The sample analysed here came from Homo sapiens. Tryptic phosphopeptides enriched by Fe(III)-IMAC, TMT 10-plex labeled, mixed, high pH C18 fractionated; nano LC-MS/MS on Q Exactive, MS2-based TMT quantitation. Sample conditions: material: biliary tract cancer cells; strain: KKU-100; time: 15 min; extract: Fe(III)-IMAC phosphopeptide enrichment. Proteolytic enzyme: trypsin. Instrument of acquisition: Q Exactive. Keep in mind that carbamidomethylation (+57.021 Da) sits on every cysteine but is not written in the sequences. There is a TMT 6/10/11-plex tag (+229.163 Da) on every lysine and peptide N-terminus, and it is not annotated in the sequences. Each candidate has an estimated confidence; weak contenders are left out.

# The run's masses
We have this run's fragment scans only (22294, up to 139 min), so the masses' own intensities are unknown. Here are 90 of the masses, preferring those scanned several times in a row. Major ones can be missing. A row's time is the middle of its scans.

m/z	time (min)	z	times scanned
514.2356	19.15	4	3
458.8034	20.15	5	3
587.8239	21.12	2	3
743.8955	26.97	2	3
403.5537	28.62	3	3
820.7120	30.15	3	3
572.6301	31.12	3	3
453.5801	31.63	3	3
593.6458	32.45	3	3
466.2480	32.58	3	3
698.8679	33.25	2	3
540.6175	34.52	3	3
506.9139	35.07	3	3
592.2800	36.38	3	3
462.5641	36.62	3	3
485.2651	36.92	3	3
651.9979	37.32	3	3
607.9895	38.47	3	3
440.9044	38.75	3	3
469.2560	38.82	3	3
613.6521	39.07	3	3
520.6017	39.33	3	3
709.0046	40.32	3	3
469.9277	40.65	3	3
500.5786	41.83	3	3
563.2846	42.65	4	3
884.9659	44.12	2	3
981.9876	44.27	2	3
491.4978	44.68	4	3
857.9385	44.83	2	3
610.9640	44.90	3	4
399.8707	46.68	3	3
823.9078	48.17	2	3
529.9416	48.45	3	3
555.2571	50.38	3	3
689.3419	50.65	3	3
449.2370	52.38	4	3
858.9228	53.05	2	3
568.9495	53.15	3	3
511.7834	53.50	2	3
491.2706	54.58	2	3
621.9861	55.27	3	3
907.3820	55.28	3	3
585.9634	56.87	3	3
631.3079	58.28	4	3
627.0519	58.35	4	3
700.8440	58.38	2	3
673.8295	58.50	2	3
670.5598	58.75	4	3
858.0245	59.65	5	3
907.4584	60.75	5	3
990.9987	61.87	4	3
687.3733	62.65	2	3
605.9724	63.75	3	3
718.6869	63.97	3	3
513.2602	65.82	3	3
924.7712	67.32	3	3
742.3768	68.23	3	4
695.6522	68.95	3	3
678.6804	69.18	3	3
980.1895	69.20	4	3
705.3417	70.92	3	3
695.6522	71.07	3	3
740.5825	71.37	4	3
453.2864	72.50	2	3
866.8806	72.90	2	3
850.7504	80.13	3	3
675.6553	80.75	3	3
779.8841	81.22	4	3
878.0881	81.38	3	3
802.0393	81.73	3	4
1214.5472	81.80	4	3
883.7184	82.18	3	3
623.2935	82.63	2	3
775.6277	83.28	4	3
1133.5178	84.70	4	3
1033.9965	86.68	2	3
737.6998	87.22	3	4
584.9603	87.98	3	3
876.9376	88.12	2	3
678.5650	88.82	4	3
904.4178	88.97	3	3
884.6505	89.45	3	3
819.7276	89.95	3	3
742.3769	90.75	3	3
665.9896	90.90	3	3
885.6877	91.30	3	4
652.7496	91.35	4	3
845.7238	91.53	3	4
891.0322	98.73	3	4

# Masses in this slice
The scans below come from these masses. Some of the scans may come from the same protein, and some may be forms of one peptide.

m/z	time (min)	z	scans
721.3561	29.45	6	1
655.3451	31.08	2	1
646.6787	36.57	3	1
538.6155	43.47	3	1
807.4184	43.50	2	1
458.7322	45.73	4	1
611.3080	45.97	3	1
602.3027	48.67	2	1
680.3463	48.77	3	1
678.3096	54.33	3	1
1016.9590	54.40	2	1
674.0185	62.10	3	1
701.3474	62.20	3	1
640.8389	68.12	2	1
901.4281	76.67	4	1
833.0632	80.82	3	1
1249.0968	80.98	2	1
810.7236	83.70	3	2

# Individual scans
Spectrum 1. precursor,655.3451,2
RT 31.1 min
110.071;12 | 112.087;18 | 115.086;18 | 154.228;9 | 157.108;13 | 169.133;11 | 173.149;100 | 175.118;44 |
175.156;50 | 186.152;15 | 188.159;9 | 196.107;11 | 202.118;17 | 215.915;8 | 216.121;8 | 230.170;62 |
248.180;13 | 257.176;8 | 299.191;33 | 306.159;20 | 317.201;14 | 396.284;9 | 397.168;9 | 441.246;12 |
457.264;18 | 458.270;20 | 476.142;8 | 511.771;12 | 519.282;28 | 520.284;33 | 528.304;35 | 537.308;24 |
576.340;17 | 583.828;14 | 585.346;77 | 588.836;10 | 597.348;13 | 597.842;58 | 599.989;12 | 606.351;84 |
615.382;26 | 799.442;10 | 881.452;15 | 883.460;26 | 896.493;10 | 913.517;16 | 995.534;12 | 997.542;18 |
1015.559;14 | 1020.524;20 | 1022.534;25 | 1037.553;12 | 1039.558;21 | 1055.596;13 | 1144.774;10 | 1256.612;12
What it could be: unassigned

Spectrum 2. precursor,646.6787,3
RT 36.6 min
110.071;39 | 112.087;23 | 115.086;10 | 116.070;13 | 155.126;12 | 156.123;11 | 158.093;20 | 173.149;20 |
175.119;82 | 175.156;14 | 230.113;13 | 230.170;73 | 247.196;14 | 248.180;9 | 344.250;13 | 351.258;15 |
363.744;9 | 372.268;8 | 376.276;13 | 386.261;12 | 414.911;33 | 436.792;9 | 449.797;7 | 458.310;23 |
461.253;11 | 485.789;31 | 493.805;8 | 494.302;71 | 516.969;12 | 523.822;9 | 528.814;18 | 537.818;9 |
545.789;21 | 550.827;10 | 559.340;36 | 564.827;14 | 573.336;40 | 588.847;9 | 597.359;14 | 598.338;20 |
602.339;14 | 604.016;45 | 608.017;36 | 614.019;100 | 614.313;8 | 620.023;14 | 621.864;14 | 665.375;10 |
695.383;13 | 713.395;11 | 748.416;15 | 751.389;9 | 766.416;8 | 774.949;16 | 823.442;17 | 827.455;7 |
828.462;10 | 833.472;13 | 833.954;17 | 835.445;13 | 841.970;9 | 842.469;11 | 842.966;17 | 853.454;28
What it could be:
- KREDSAPPSS(+79.97)VAR (confidence 75%)
- KREDSAPPS(+79.97)SVAR (confidence 25%)
The fragments leave the site open.
Peak identities for the leading candidate: Imm-R-17 112.09, y1-17 158.09, y1 175.12, intact tag 230.17, b2^2+ 372.27, b3^2+ 436.79, b4-17^2+ 485.79, b4^2+ 494.30, b5-18^2+ 528.81, b5^2+ 537.82, b6-17^2+ 564.83, b6^2+ 573.34, precursor-98^3+ 614.02, b7^2+ 621.86, y7-98 695.38, b10-98^2+ 748.42, y8-98 766.42, b12-98^2+ 833.47, y9-98 853.45

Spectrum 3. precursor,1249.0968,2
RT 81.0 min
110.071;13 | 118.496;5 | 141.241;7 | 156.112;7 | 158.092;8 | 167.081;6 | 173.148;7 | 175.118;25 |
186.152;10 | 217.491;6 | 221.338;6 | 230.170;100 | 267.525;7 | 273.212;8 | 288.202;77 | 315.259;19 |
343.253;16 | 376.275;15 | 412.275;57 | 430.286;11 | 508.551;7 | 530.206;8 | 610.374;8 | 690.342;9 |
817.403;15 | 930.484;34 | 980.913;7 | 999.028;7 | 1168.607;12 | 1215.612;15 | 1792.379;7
What it could be:
- LS(+79.97)PTPSM(+15.99)QDGLDLPSETDLR (confidence 75%)
- LSPT(+79.97)PSM(+15.99)QDGLDLPSETDLR (confidence 15%)
The fragments leave the site open.
Peak identities for the leading candidate: y1-17 158.09, y1 175.12, intact tag 230.17, y2 288.20, a1 315.26, b1 343.25, b2-98 412.28, internal PSETD 530.21, b4-98 610.37, b4-18 690.34, y7 817.40, y8 930.48, y11 1215.61

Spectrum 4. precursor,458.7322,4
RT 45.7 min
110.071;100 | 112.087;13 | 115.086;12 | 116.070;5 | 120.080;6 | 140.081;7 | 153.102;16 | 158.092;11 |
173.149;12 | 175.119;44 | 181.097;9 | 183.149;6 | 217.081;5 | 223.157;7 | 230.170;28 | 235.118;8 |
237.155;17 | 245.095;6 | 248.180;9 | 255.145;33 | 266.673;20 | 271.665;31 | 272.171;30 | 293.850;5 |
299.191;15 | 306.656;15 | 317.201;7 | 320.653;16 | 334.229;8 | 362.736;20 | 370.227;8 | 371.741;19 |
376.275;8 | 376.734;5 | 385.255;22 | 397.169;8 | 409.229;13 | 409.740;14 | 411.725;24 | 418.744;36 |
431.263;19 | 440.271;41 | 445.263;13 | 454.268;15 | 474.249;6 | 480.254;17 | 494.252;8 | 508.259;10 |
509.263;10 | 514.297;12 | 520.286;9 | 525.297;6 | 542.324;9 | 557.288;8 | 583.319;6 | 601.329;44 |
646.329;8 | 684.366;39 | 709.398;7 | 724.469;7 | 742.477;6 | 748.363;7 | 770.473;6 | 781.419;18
What it could be:
- SRS(+79.97)PLHPM(+15.99)SEIPR (confidence 95%)
Peak identities: Imm-H 110.07, Imm-R-17 112.09, y1-17 158.09, y1 175.12, internal SE 217.08, intact tag 230.17, internal HP 235.12, b2^2+ 237.16, internal PM(+15.99) 245.10, y2-17 255.15, b3-98^2+ 271.67, y2 272.17, b1 317.20, b3^2+ 320.65, b5-98^2+ 376.73, y3 385.26, b6-98^2+ 445.26, b6^2+ 494.25, y4 514.30, b3-98 542.32, y5-18 583.32, y5 601.33, y6-64 684.37, y6 748.36, y7-64 781.42

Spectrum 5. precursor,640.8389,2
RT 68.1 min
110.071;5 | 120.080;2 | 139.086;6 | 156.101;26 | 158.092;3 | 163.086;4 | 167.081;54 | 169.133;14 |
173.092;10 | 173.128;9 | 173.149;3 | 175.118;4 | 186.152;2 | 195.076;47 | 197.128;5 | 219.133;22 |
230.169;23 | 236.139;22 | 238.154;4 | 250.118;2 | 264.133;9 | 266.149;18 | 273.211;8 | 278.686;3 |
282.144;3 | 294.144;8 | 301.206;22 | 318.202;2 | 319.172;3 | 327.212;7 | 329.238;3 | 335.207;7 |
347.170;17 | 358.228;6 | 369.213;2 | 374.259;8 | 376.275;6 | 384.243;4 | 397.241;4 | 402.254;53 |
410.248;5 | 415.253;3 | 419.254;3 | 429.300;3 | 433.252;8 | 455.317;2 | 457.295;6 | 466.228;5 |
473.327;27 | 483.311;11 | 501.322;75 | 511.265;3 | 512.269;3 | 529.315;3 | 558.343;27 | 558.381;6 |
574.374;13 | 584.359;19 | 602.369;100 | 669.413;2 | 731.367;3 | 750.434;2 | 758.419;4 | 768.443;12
What it could be:
- QS(+79.97)GPEPK (confidence 85%)
Peak identities: intact tag 230.17, b1 358.23, y1 376.28, y2-18 455.32, y2 473.33, y3-18 584.36, y3 602.37

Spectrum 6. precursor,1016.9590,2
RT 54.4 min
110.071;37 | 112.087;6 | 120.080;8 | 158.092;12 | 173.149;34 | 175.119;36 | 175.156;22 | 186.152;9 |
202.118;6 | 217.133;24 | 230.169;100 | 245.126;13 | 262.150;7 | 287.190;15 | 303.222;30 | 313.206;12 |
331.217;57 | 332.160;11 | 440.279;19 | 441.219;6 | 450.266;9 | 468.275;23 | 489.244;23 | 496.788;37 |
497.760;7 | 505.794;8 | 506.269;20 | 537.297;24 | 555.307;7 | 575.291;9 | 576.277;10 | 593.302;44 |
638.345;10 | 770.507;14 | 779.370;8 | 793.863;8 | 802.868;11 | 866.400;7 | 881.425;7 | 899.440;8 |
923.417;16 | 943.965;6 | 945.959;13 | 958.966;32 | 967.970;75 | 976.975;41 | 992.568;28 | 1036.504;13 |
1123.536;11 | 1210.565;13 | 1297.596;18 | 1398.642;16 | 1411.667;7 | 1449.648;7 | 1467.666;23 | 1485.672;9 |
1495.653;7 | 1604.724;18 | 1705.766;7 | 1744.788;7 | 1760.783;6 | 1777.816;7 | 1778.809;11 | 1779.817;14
What it could be:
- THS(+79.97)TSSSLGSGESPFSR (confidence 75%)
- THST(+79.97)SSSLGSGESPFSR (confidence 25%)
The fragments leave the site open.
Peak identities for the leading candidate: Imm-H 110.07, Imm-R-17 112.09, Imm-F 120.08, y1-17 158.09, y1 175.12, intact tag 230.17, y2-17 245.13, y2 262.15, a1 303.22, b1 331.22, internal SPF 332.16, a2 440.28, b2-18 450.27, b2 468.28, y4-17 489.24, y4 506.27, b3-98 537.30, y5-18 575.29, y5-17 576.28, y5 593.30, b4-98 638.35, y7 779.37, y16-98^2+ 802.87, y8 866.40, b7-98 899.44, y9 923.42, precursor-98^2+ 967.97, y10 1036.50, y11 1123.54, y12 1210.57, y13 1297.60, y14 1398.64, y15-98 1467.67, y16-98 1604.72

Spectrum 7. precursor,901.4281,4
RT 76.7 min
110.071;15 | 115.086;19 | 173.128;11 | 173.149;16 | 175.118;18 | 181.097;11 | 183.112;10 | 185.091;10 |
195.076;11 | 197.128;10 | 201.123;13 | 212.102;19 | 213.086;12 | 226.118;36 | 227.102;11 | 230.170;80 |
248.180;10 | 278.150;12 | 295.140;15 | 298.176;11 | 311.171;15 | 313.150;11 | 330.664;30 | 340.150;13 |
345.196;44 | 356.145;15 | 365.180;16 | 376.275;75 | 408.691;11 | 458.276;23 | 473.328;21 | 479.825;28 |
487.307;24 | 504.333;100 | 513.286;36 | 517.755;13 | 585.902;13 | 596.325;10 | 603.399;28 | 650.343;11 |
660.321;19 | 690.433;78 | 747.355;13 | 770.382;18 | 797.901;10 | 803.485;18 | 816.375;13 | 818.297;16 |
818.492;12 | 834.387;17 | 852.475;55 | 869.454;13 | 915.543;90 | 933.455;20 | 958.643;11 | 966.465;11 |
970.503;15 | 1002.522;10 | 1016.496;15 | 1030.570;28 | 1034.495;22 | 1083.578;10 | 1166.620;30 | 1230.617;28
What it could be:
- DPAM(+15.99)SSVTLT(+79.97)PPTS(+79.97)PEEVQTVDPQSVQK (confidence 70%)
- DPAM(+15.99)SSVTLT(+79.97)PPT(+79.97)SPEEVQTVDPQSVQK (confidence 10%)
- DPAM(+15.99)SSVTLT(+79.97)PPTSPEEVQT(+79.97)VDPQSVQK (confidence 10%)
The fragments leave the site open.
Peak identities for the leading candidate: internal VT-28 173.13, internal VT-18 183.11, internal DP-28 185.09, internal VT 201.12, internal DP 213.09, internal PQ 226.12, internal PE 227.10, intact tag 230.17, internal PQS-18 295.14, internal PQS 313.15, b1 345.20, internal PEE 356.15, y1 376.28, y6^2+ 458.28, y2-17 487.31, y2 504.33, b3 513.29, b4-64 596.33, y3 603.40, b4 660.32, y4 690.43, b5 747.36, b6-64 770.38, b6-18 816.38, y5 818.49, b6 834.39, b7-64 869.45, y6 915.54, b7 933.46, b8-64 970.50, b8-18 1016.50, y7 1030.57, b8 1034.50, b10-98 1230.62

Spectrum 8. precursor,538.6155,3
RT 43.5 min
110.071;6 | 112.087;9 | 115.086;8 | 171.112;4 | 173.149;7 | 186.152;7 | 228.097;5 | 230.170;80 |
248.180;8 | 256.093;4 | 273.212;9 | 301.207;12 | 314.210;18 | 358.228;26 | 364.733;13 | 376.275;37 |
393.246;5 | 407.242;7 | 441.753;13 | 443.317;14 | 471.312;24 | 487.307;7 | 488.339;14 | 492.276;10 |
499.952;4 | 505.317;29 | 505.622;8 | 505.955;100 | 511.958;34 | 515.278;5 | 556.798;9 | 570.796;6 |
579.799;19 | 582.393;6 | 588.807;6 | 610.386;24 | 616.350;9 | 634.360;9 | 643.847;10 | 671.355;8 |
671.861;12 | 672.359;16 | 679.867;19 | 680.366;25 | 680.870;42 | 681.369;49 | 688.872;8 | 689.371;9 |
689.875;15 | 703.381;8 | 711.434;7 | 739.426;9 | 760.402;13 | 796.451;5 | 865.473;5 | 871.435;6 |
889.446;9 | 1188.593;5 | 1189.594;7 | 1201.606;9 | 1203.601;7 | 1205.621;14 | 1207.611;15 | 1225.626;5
What it could be:
- AGLREGS(+79.97)EEK (confidence 99%)
Peak identities: Imm-R-17 112.09, internal GL 171.11, intact tag 230.17, a1 273.21, b1 301.21, b4^2+ 314.21, b2 358.23, y1 376.28, b6^2+ 407.24, b7-98^2+ 441.75, a3 443.32, b3 471.31, y2-18 487.31, y2 505.32, precursor-98^3+ 505.96, b9-98^2+ 570.80, b4-17 610.39, y3-18 616.35, y3 634.36, y4-98 703.38, b5-17 739.43, y5-98 760.40, b6-17 796.45, y6-98 889.45

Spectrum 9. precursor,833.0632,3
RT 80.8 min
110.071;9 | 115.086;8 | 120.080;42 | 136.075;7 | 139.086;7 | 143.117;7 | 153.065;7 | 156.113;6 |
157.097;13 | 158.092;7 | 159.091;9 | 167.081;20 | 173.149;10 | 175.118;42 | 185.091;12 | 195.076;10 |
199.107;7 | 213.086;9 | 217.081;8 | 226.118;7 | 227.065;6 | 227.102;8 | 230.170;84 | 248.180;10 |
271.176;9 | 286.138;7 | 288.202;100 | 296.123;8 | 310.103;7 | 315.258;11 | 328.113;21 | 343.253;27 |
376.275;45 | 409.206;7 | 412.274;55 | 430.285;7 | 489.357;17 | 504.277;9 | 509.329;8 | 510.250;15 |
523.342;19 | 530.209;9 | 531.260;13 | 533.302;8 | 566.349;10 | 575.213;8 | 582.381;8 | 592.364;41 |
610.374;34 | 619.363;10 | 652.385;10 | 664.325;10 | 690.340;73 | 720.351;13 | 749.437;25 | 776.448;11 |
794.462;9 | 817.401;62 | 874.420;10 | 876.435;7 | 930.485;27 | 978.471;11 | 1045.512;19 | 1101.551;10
What it could be:
- LS(+79.97)PTPSM(+15.99)QDGLDLPSETDLR (confidence 98%)
Peak identities: internal PS-28 157.10, y1-17 158.09, internal PS-18 167.08, y1 175.12, internal PS 185.09, internal PT 199.11, internal SE 217.08, intact tag 230.17, y2-17 271.18, internal TPS 286.14, y2 288.20, a1 315.26, b1 343.25, y7^2+ 409.21, b2-98 412.27, y4 504.28, b3-98 509.33, b2 510.25, internal PSETD 530.21, internal PSM(+15.99)QD 575.21, b4-98 610.37, b4-18 690.34, y6 720.35, b6-98 794.46, y7 817.40, b6-18 874.42, y8 930.49, y9 1045.51

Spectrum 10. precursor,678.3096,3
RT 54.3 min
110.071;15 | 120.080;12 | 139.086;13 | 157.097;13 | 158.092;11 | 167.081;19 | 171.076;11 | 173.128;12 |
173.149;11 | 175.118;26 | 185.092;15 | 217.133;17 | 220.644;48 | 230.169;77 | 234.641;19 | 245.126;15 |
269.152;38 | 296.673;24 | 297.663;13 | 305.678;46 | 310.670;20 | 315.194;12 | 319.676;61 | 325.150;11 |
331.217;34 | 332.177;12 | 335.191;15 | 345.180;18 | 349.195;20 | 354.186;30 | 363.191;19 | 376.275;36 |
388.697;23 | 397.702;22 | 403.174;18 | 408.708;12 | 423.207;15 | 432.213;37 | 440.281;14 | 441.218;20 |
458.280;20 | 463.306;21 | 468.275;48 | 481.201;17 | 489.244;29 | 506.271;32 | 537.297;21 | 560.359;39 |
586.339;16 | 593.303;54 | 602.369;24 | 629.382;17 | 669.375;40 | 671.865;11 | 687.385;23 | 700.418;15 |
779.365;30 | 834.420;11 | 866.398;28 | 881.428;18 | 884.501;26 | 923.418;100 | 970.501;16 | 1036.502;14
What it could be:
- THS(+79.97)TSSSLGSGESPFSR (confidence 90%)
- THST(+79.97)SSSLGSGESPFSR (confidence 5%)
The fragments leave the site open.
Peak identities for the leading candidate: Imm-H 110.07, Imm-F 120.08, internal SP-28 157.10, y1-17 158.09, internal SP-18 167.08, y1 175.12, internal SP 185.09, intact tag 230.17, b2^2+ 234.64, y2-17 245.13, b3-98^2+ 269.15, b4-98^2+ 319.68, b1 331.22, b5-98^2+ 363.19, b5-18^2+ 403.17, a2 440.28, b2 468.28, y4-17 489.24, y4 506.27, b3-98 537.30, y5 593.30, y7 779.37, y8 866.40, y9 923.42, y10 1036.50

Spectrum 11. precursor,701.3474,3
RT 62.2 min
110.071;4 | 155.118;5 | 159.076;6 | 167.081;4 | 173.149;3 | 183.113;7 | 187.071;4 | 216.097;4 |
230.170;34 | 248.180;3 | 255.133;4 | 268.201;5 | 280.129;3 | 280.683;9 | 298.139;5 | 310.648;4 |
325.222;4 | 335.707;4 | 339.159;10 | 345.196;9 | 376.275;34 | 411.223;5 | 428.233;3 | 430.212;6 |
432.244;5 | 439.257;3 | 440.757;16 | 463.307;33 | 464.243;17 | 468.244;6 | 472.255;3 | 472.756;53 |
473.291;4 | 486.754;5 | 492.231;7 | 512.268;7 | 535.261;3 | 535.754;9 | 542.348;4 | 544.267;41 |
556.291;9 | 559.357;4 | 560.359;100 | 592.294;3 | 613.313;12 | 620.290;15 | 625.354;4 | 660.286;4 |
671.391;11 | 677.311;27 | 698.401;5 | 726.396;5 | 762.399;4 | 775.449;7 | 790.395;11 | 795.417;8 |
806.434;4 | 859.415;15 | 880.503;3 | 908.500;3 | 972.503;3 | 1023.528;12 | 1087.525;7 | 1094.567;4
What it could be:
- DM(+15.99)QGLS(+79.97)LDAASQPSK (confidence 99%)
Peak identities: internal AS 159.08, internal DA 187.07, internal SQ 216.10, intact tag 230.17, y3^2+ 280.68, y4-18^2+ 335.71, b1 345.20, y1 376.28, b2-64 428.23, y2 463.31, b2 492.23, y3-18 542.35, b3-64 556.29, y3 560.36, a3 592.29, b4-64 613.31, b3 620.29, b4-17 660.29, y4-17 671.39, b4 677.31, b5-64 726.40, a5 762.40, y5 775.45, b5 790.40, b6-98 859.42, b7-98 972.50, b8-98 1087.53

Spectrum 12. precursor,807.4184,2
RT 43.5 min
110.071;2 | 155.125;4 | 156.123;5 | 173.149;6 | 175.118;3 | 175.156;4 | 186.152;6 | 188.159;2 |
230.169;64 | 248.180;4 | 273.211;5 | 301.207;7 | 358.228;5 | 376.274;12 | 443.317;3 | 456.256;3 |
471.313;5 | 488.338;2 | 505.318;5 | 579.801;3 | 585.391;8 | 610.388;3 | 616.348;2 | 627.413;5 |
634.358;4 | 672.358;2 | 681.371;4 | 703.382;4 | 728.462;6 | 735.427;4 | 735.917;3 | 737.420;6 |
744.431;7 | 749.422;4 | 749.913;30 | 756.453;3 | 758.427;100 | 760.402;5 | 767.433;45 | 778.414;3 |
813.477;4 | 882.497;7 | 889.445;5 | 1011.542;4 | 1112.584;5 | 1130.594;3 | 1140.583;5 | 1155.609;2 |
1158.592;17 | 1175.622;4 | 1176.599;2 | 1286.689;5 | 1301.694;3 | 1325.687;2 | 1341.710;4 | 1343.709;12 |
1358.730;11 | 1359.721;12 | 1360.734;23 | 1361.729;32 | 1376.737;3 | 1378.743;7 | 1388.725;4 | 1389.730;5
The same neutral mass as scan 8, at another charge and at about the same time. Shared peaks include that scan's b1, b2, b3, y1, y2 and y3.
What it could be:
- AGLREGS(+79.97)EEK (confidence 99%)
Peak identities: intact tag 230.17, a1 273.21, b1 301.21, b2 358.23, y1 376.27, a3 443.32, internal GLRE 456.26, b3 471.31, y2 505.32, b4-17 610.39, y3-18 616.35, b4 627.41, y3 634.36, y4-98 703.38, a5 728.46, b5 756.45, precursor-98^2+ 758.43, y5-98 760.40, b6 813.48, b7-98 882.50, y6-98 889.45, b8-98 1011.54, b9-98 1140.58

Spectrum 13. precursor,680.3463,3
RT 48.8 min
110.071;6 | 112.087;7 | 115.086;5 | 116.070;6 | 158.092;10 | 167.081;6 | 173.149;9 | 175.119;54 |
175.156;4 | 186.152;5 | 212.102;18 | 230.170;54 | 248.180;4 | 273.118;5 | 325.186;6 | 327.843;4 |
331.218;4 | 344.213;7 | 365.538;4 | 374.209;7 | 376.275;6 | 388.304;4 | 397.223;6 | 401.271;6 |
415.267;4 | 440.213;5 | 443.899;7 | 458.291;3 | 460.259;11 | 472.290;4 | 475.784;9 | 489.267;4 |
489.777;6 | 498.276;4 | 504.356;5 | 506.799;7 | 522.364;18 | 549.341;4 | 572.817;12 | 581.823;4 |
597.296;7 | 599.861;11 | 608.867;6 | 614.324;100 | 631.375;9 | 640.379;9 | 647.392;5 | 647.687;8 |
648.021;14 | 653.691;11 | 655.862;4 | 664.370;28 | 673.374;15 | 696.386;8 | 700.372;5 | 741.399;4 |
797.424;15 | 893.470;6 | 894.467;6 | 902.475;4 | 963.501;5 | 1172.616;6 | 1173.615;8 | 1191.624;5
What it could be:
- TEPRPPAPS(+79.97)PPSAAAGAR (confidence 90%)
Peak identities: Imm-R-17 112.09, y1-17 158.09, y1 175.12, intact tag 230.17, b1 331.22, y4 374.21, b5-17^2+ 397.22, b2 460.26, b7^2+ 489.78, b9-98^2+ 572.82, precursor-98^3+ 647.69, precursor-98^3+ 13C 648.02, b4-17 696.39, y8 700.37, y16-98^2+ 741.40, y9 797.42, y11-98 963.50

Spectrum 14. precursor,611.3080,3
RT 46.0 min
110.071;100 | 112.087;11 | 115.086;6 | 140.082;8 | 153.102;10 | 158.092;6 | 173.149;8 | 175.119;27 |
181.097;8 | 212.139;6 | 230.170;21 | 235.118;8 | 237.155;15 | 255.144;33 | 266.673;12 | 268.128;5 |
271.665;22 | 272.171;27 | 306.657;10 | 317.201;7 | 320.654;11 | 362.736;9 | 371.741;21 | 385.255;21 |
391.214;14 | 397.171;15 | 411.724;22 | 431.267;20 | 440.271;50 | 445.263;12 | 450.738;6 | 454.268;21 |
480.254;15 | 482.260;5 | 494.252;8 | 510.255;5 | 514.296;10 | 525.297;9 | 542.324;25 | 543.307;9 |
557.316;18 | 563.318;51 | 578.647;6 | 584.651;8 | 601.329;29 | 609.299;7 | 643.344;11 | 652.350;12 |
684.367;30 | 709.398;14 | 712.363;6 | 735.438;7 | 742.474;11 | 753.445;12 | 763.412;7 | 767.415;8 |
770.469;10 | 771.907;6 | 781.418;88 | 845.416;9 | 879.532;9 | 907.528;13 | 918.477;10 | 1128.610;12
The same neutral mass as scan 4, in a different charge state and at about the same time. The peaks in common include scan 4's b2^2+, b3^2+, b6^2+, y1, y2, y3, y4 and y5.
What it could be:
- SRS(+79.97)PLHPM(+15.99)SEIPR (confidence 95%)
Peak identities: Imm-H 110.07, Imm-R-17 112.09, y1-17 158.09, y1 175.12, intact tag 230.17, b2^2+ 237.16, y2-17 255.14, b3-98^2+ 271.67, y2 272.17, b1 317.20, b3^2+ 320.65, y3 385.26, b6-98^2+ 445.26, b6^2+ 494.25, y4 514.30, b3-98 542.32, precursor-98^3+ 578.65, y5 601.33, y6-64 684.37, y7-64 781.42, y7 845.42, y8-64 918.48, y10-64 1128.61

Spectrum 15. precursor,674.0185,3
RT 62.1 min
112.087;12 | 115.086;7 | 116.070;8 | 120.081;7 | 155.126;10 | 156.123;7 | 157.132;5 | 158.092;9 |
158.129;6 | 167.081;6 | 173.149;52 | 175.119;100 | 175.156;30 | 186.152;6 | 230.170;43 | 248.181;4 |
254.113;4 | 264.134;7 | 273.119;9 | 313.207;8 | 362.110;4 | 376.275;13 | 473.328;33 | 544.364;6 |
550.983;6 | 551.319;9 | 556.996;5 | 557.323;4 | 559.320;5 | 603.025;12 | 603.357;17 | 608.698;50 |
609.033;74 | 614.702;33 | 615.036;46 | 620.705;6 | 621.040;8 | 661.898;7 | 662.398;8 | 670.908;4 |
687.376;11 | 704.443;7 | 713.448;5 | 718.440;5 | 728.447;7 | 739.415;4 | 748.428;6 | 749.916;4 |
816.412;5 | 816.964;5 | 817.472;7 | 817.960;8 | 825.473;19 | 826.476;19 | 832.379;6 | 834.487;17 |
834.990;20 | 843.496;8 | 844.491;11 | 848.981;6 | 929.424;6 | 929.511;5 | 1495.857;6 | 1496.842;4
What it could be:
- T(+79.97)KS(+79.97)RIEQGIVDR (confidence 99%)
Peak identities: Imm-R-17 112.09, y1-17 158.09, y1 175.12, intact tag 230.17, y2-17 273.12, y5 559.32, y6 687.38, y7 816.41, b10-98^2+ 816.96, b10-98^2+ 13C 817.47, y8 929.51

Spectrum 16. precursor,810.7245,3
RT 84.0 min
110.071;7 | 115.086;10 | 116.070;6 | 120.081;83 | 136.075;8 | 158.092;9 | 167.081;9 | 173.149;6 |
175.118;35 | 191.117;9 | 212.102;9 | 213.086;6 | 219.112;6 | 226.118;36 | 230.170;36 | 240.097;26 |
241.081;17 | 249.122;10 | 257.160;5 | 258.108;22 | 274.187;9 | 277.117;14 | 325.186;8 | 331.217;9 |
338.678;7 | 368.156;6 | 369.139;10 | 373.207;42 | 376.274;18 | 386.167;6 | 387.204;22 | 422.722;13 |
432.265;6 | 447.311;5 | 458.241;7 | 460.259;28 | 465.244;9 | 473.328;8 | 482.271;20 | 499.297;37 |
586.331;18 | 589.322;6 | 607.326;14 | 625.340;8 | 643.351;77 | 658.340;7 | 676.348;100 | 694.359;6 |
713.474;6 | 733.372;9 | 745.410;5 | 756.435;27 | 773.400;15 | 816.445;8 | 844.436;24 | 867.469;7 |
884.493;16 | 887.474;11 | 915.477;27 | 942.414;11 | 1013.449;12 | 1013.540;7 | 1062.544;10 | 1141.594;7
What it could be:
- TEFS(+79.97)PAAFEQEQLGSPQVR (confidence 99%)
Peak identities: Imm-F 120.08, y1-17 158.09, y1 175.12, internal AF-28 191.12, internal AF 219.11, internal PQ 226.12, intact tag 230.17, internal EQ-18 240.10, internal EF-28 249.12, y2-17 257.16, internal EQ 258.11, y2 274.19, internal EF 277.12, internal PQV 325.19, b1 331.22, internal QEQ-18 368.16, internal QEQ 386.17, internal PAAF 387.20, a2 432.27, b2 460.26, y4-17 482.27, y4 499.30, y5 586.33, b3-18 589.32, b3 607.33, y6-18 625.34, y6 643.35, b4-98 676.35, y7 756.44, b5-98 773.40, b6-98 844.44, y8-17 867.47, y8 884.49, b7-98 915.48, b6 942.41, b7 1013.45, y9 1013.54, b8-98 1062.54, y10 1141.59

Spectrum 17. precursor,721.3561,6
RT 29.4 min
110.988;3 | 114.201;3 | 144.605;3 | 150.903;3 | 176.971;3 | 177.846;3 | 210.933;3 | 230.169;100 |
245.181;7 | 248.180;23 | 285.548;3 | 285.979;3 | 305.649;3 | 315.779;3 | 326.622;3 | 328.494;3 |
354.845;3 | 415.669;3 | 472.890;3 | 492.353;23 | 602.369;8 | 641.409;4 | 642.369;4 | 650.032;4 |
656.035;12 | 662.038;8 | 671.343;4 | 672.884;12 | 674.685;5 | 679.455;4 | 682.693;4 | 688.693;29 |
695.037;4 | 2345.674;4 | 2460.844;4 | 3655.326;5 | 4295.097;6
What it could be: no confident match

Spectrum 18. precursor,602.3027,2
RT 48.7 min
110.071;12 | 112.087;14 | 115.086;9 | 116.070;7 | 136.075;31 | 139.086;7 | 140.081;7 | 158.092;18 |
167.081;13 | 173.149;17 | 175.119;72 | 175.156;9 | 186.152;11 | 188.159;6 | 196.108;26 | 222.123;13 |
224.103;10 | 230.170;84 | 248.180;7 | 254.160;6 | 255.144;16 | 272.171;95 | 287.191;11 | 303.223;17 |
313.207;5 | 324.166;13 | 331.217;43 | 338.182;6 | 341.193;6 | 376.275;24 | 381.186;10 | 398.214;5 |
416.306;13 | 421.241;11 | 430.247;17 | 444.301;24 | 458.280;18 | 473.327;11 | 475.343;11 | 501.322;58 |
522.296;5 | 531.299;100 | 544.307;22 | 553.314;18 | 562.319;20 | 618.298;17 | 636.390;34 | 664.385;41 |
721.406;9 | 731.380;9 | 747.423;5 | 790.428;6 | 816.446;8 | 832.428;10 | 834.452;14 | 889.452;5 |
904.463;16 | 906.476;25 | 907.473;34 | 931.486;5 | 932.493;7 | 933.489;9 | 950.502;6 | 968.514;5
What it could be:
- TIGYTS(+79.97)PR (confidence 99%)
Peak identities: Imm-R-17 112.09, Imm-Y 136.08, y1-17 158.09, y1 175.12, intact tag 230.17, y2-18 254.16, y2-17 255.14, y2 272.17, a1 303.22, b1 331.22, y3-98 341.19, a2 416.31, b2 444.30, a3 473.33, b3 501.32, precursor-98^2+ 553.31, a4 636.39, b4 664.39, b5-18 747.42, b6-98 834.45

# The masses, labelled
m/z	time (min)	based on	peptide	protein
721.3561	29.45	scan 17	unknown	-
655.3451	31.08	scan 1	unknown	-
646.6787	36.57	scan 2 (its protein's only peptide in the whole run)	KREDSAPPSS(+79.97)VAR (site uncertain)	GTPBP4 (rests on one peptide)
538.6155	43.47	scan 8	AGLREGS(+79.97)EEK	EPB41L1
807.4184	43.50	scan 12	AGLREGS(+79.97)EEK	EPB41L1
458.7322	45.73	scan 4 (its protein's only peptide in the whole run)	SRS(+79.97)PLHPM(+15.99)SEIPR	RLIM (rests on one peptide)
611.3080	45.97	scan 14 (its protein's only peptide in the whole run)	SRS(+79.97)PLHPM(+15.99)SEIPR	RLIM (rests on one peptide)
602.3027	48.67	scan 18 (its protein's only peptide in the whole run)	TIGYTS(+79.97)PR	KMT2E (rests on one peptide)
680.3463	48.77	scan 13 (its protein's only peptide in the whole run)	TEPRPPAPS(+79.97)PPSAAAGAR	SCRIB (rests on one peptide)
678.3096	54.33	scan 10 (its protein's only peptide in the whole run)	THS(+79.97)TSSSLGSGESPFSR (site uncertain)	NDRG3 (rests on one peptide)
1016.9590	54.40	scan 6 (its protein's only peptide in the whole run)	THS(+79.97)TSSSLGSGESPFSR (site uncertain)	NDRG3 (rests on one peptide)
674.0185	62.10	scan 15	T(+79.97)KS(+79.97)RIEQGIVDR	LRRC8A
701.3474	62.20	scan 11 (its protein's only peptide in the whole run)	DM(+15.99)QGLS(+79.97)LDAASQPSK	MVB12A (rests on one peptide)
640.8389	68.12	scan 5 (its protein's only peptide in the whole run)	QS(+79.97)GPEPK	PCDHA5 (rests on one peptide)
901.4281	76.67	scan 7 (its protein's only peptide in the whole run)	DPAM(+15.99)SSVTLT(+79.97)PPTS(+79.97)PEEVQTVDPQSVQK (site uncertain)	MED13 (rests on one peptide)
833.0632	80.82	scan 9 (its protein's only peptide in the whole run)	LS(+79.97)PTPSM(+15.99)QDGLDLPSETDLR	CCNL1 (rests on one peptide)
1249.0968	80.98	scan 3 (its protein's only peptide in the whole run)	LS(+79.97)PTPSM(+15.99)QDGLDLPSETDLR (site uncertain)	CCNL1 (rests on one peptide)
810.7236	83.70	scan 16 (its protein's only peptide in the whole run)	TEFS(+79.97)PAAFEQEQLGSPQVR	MAML1 (rests on one peptide)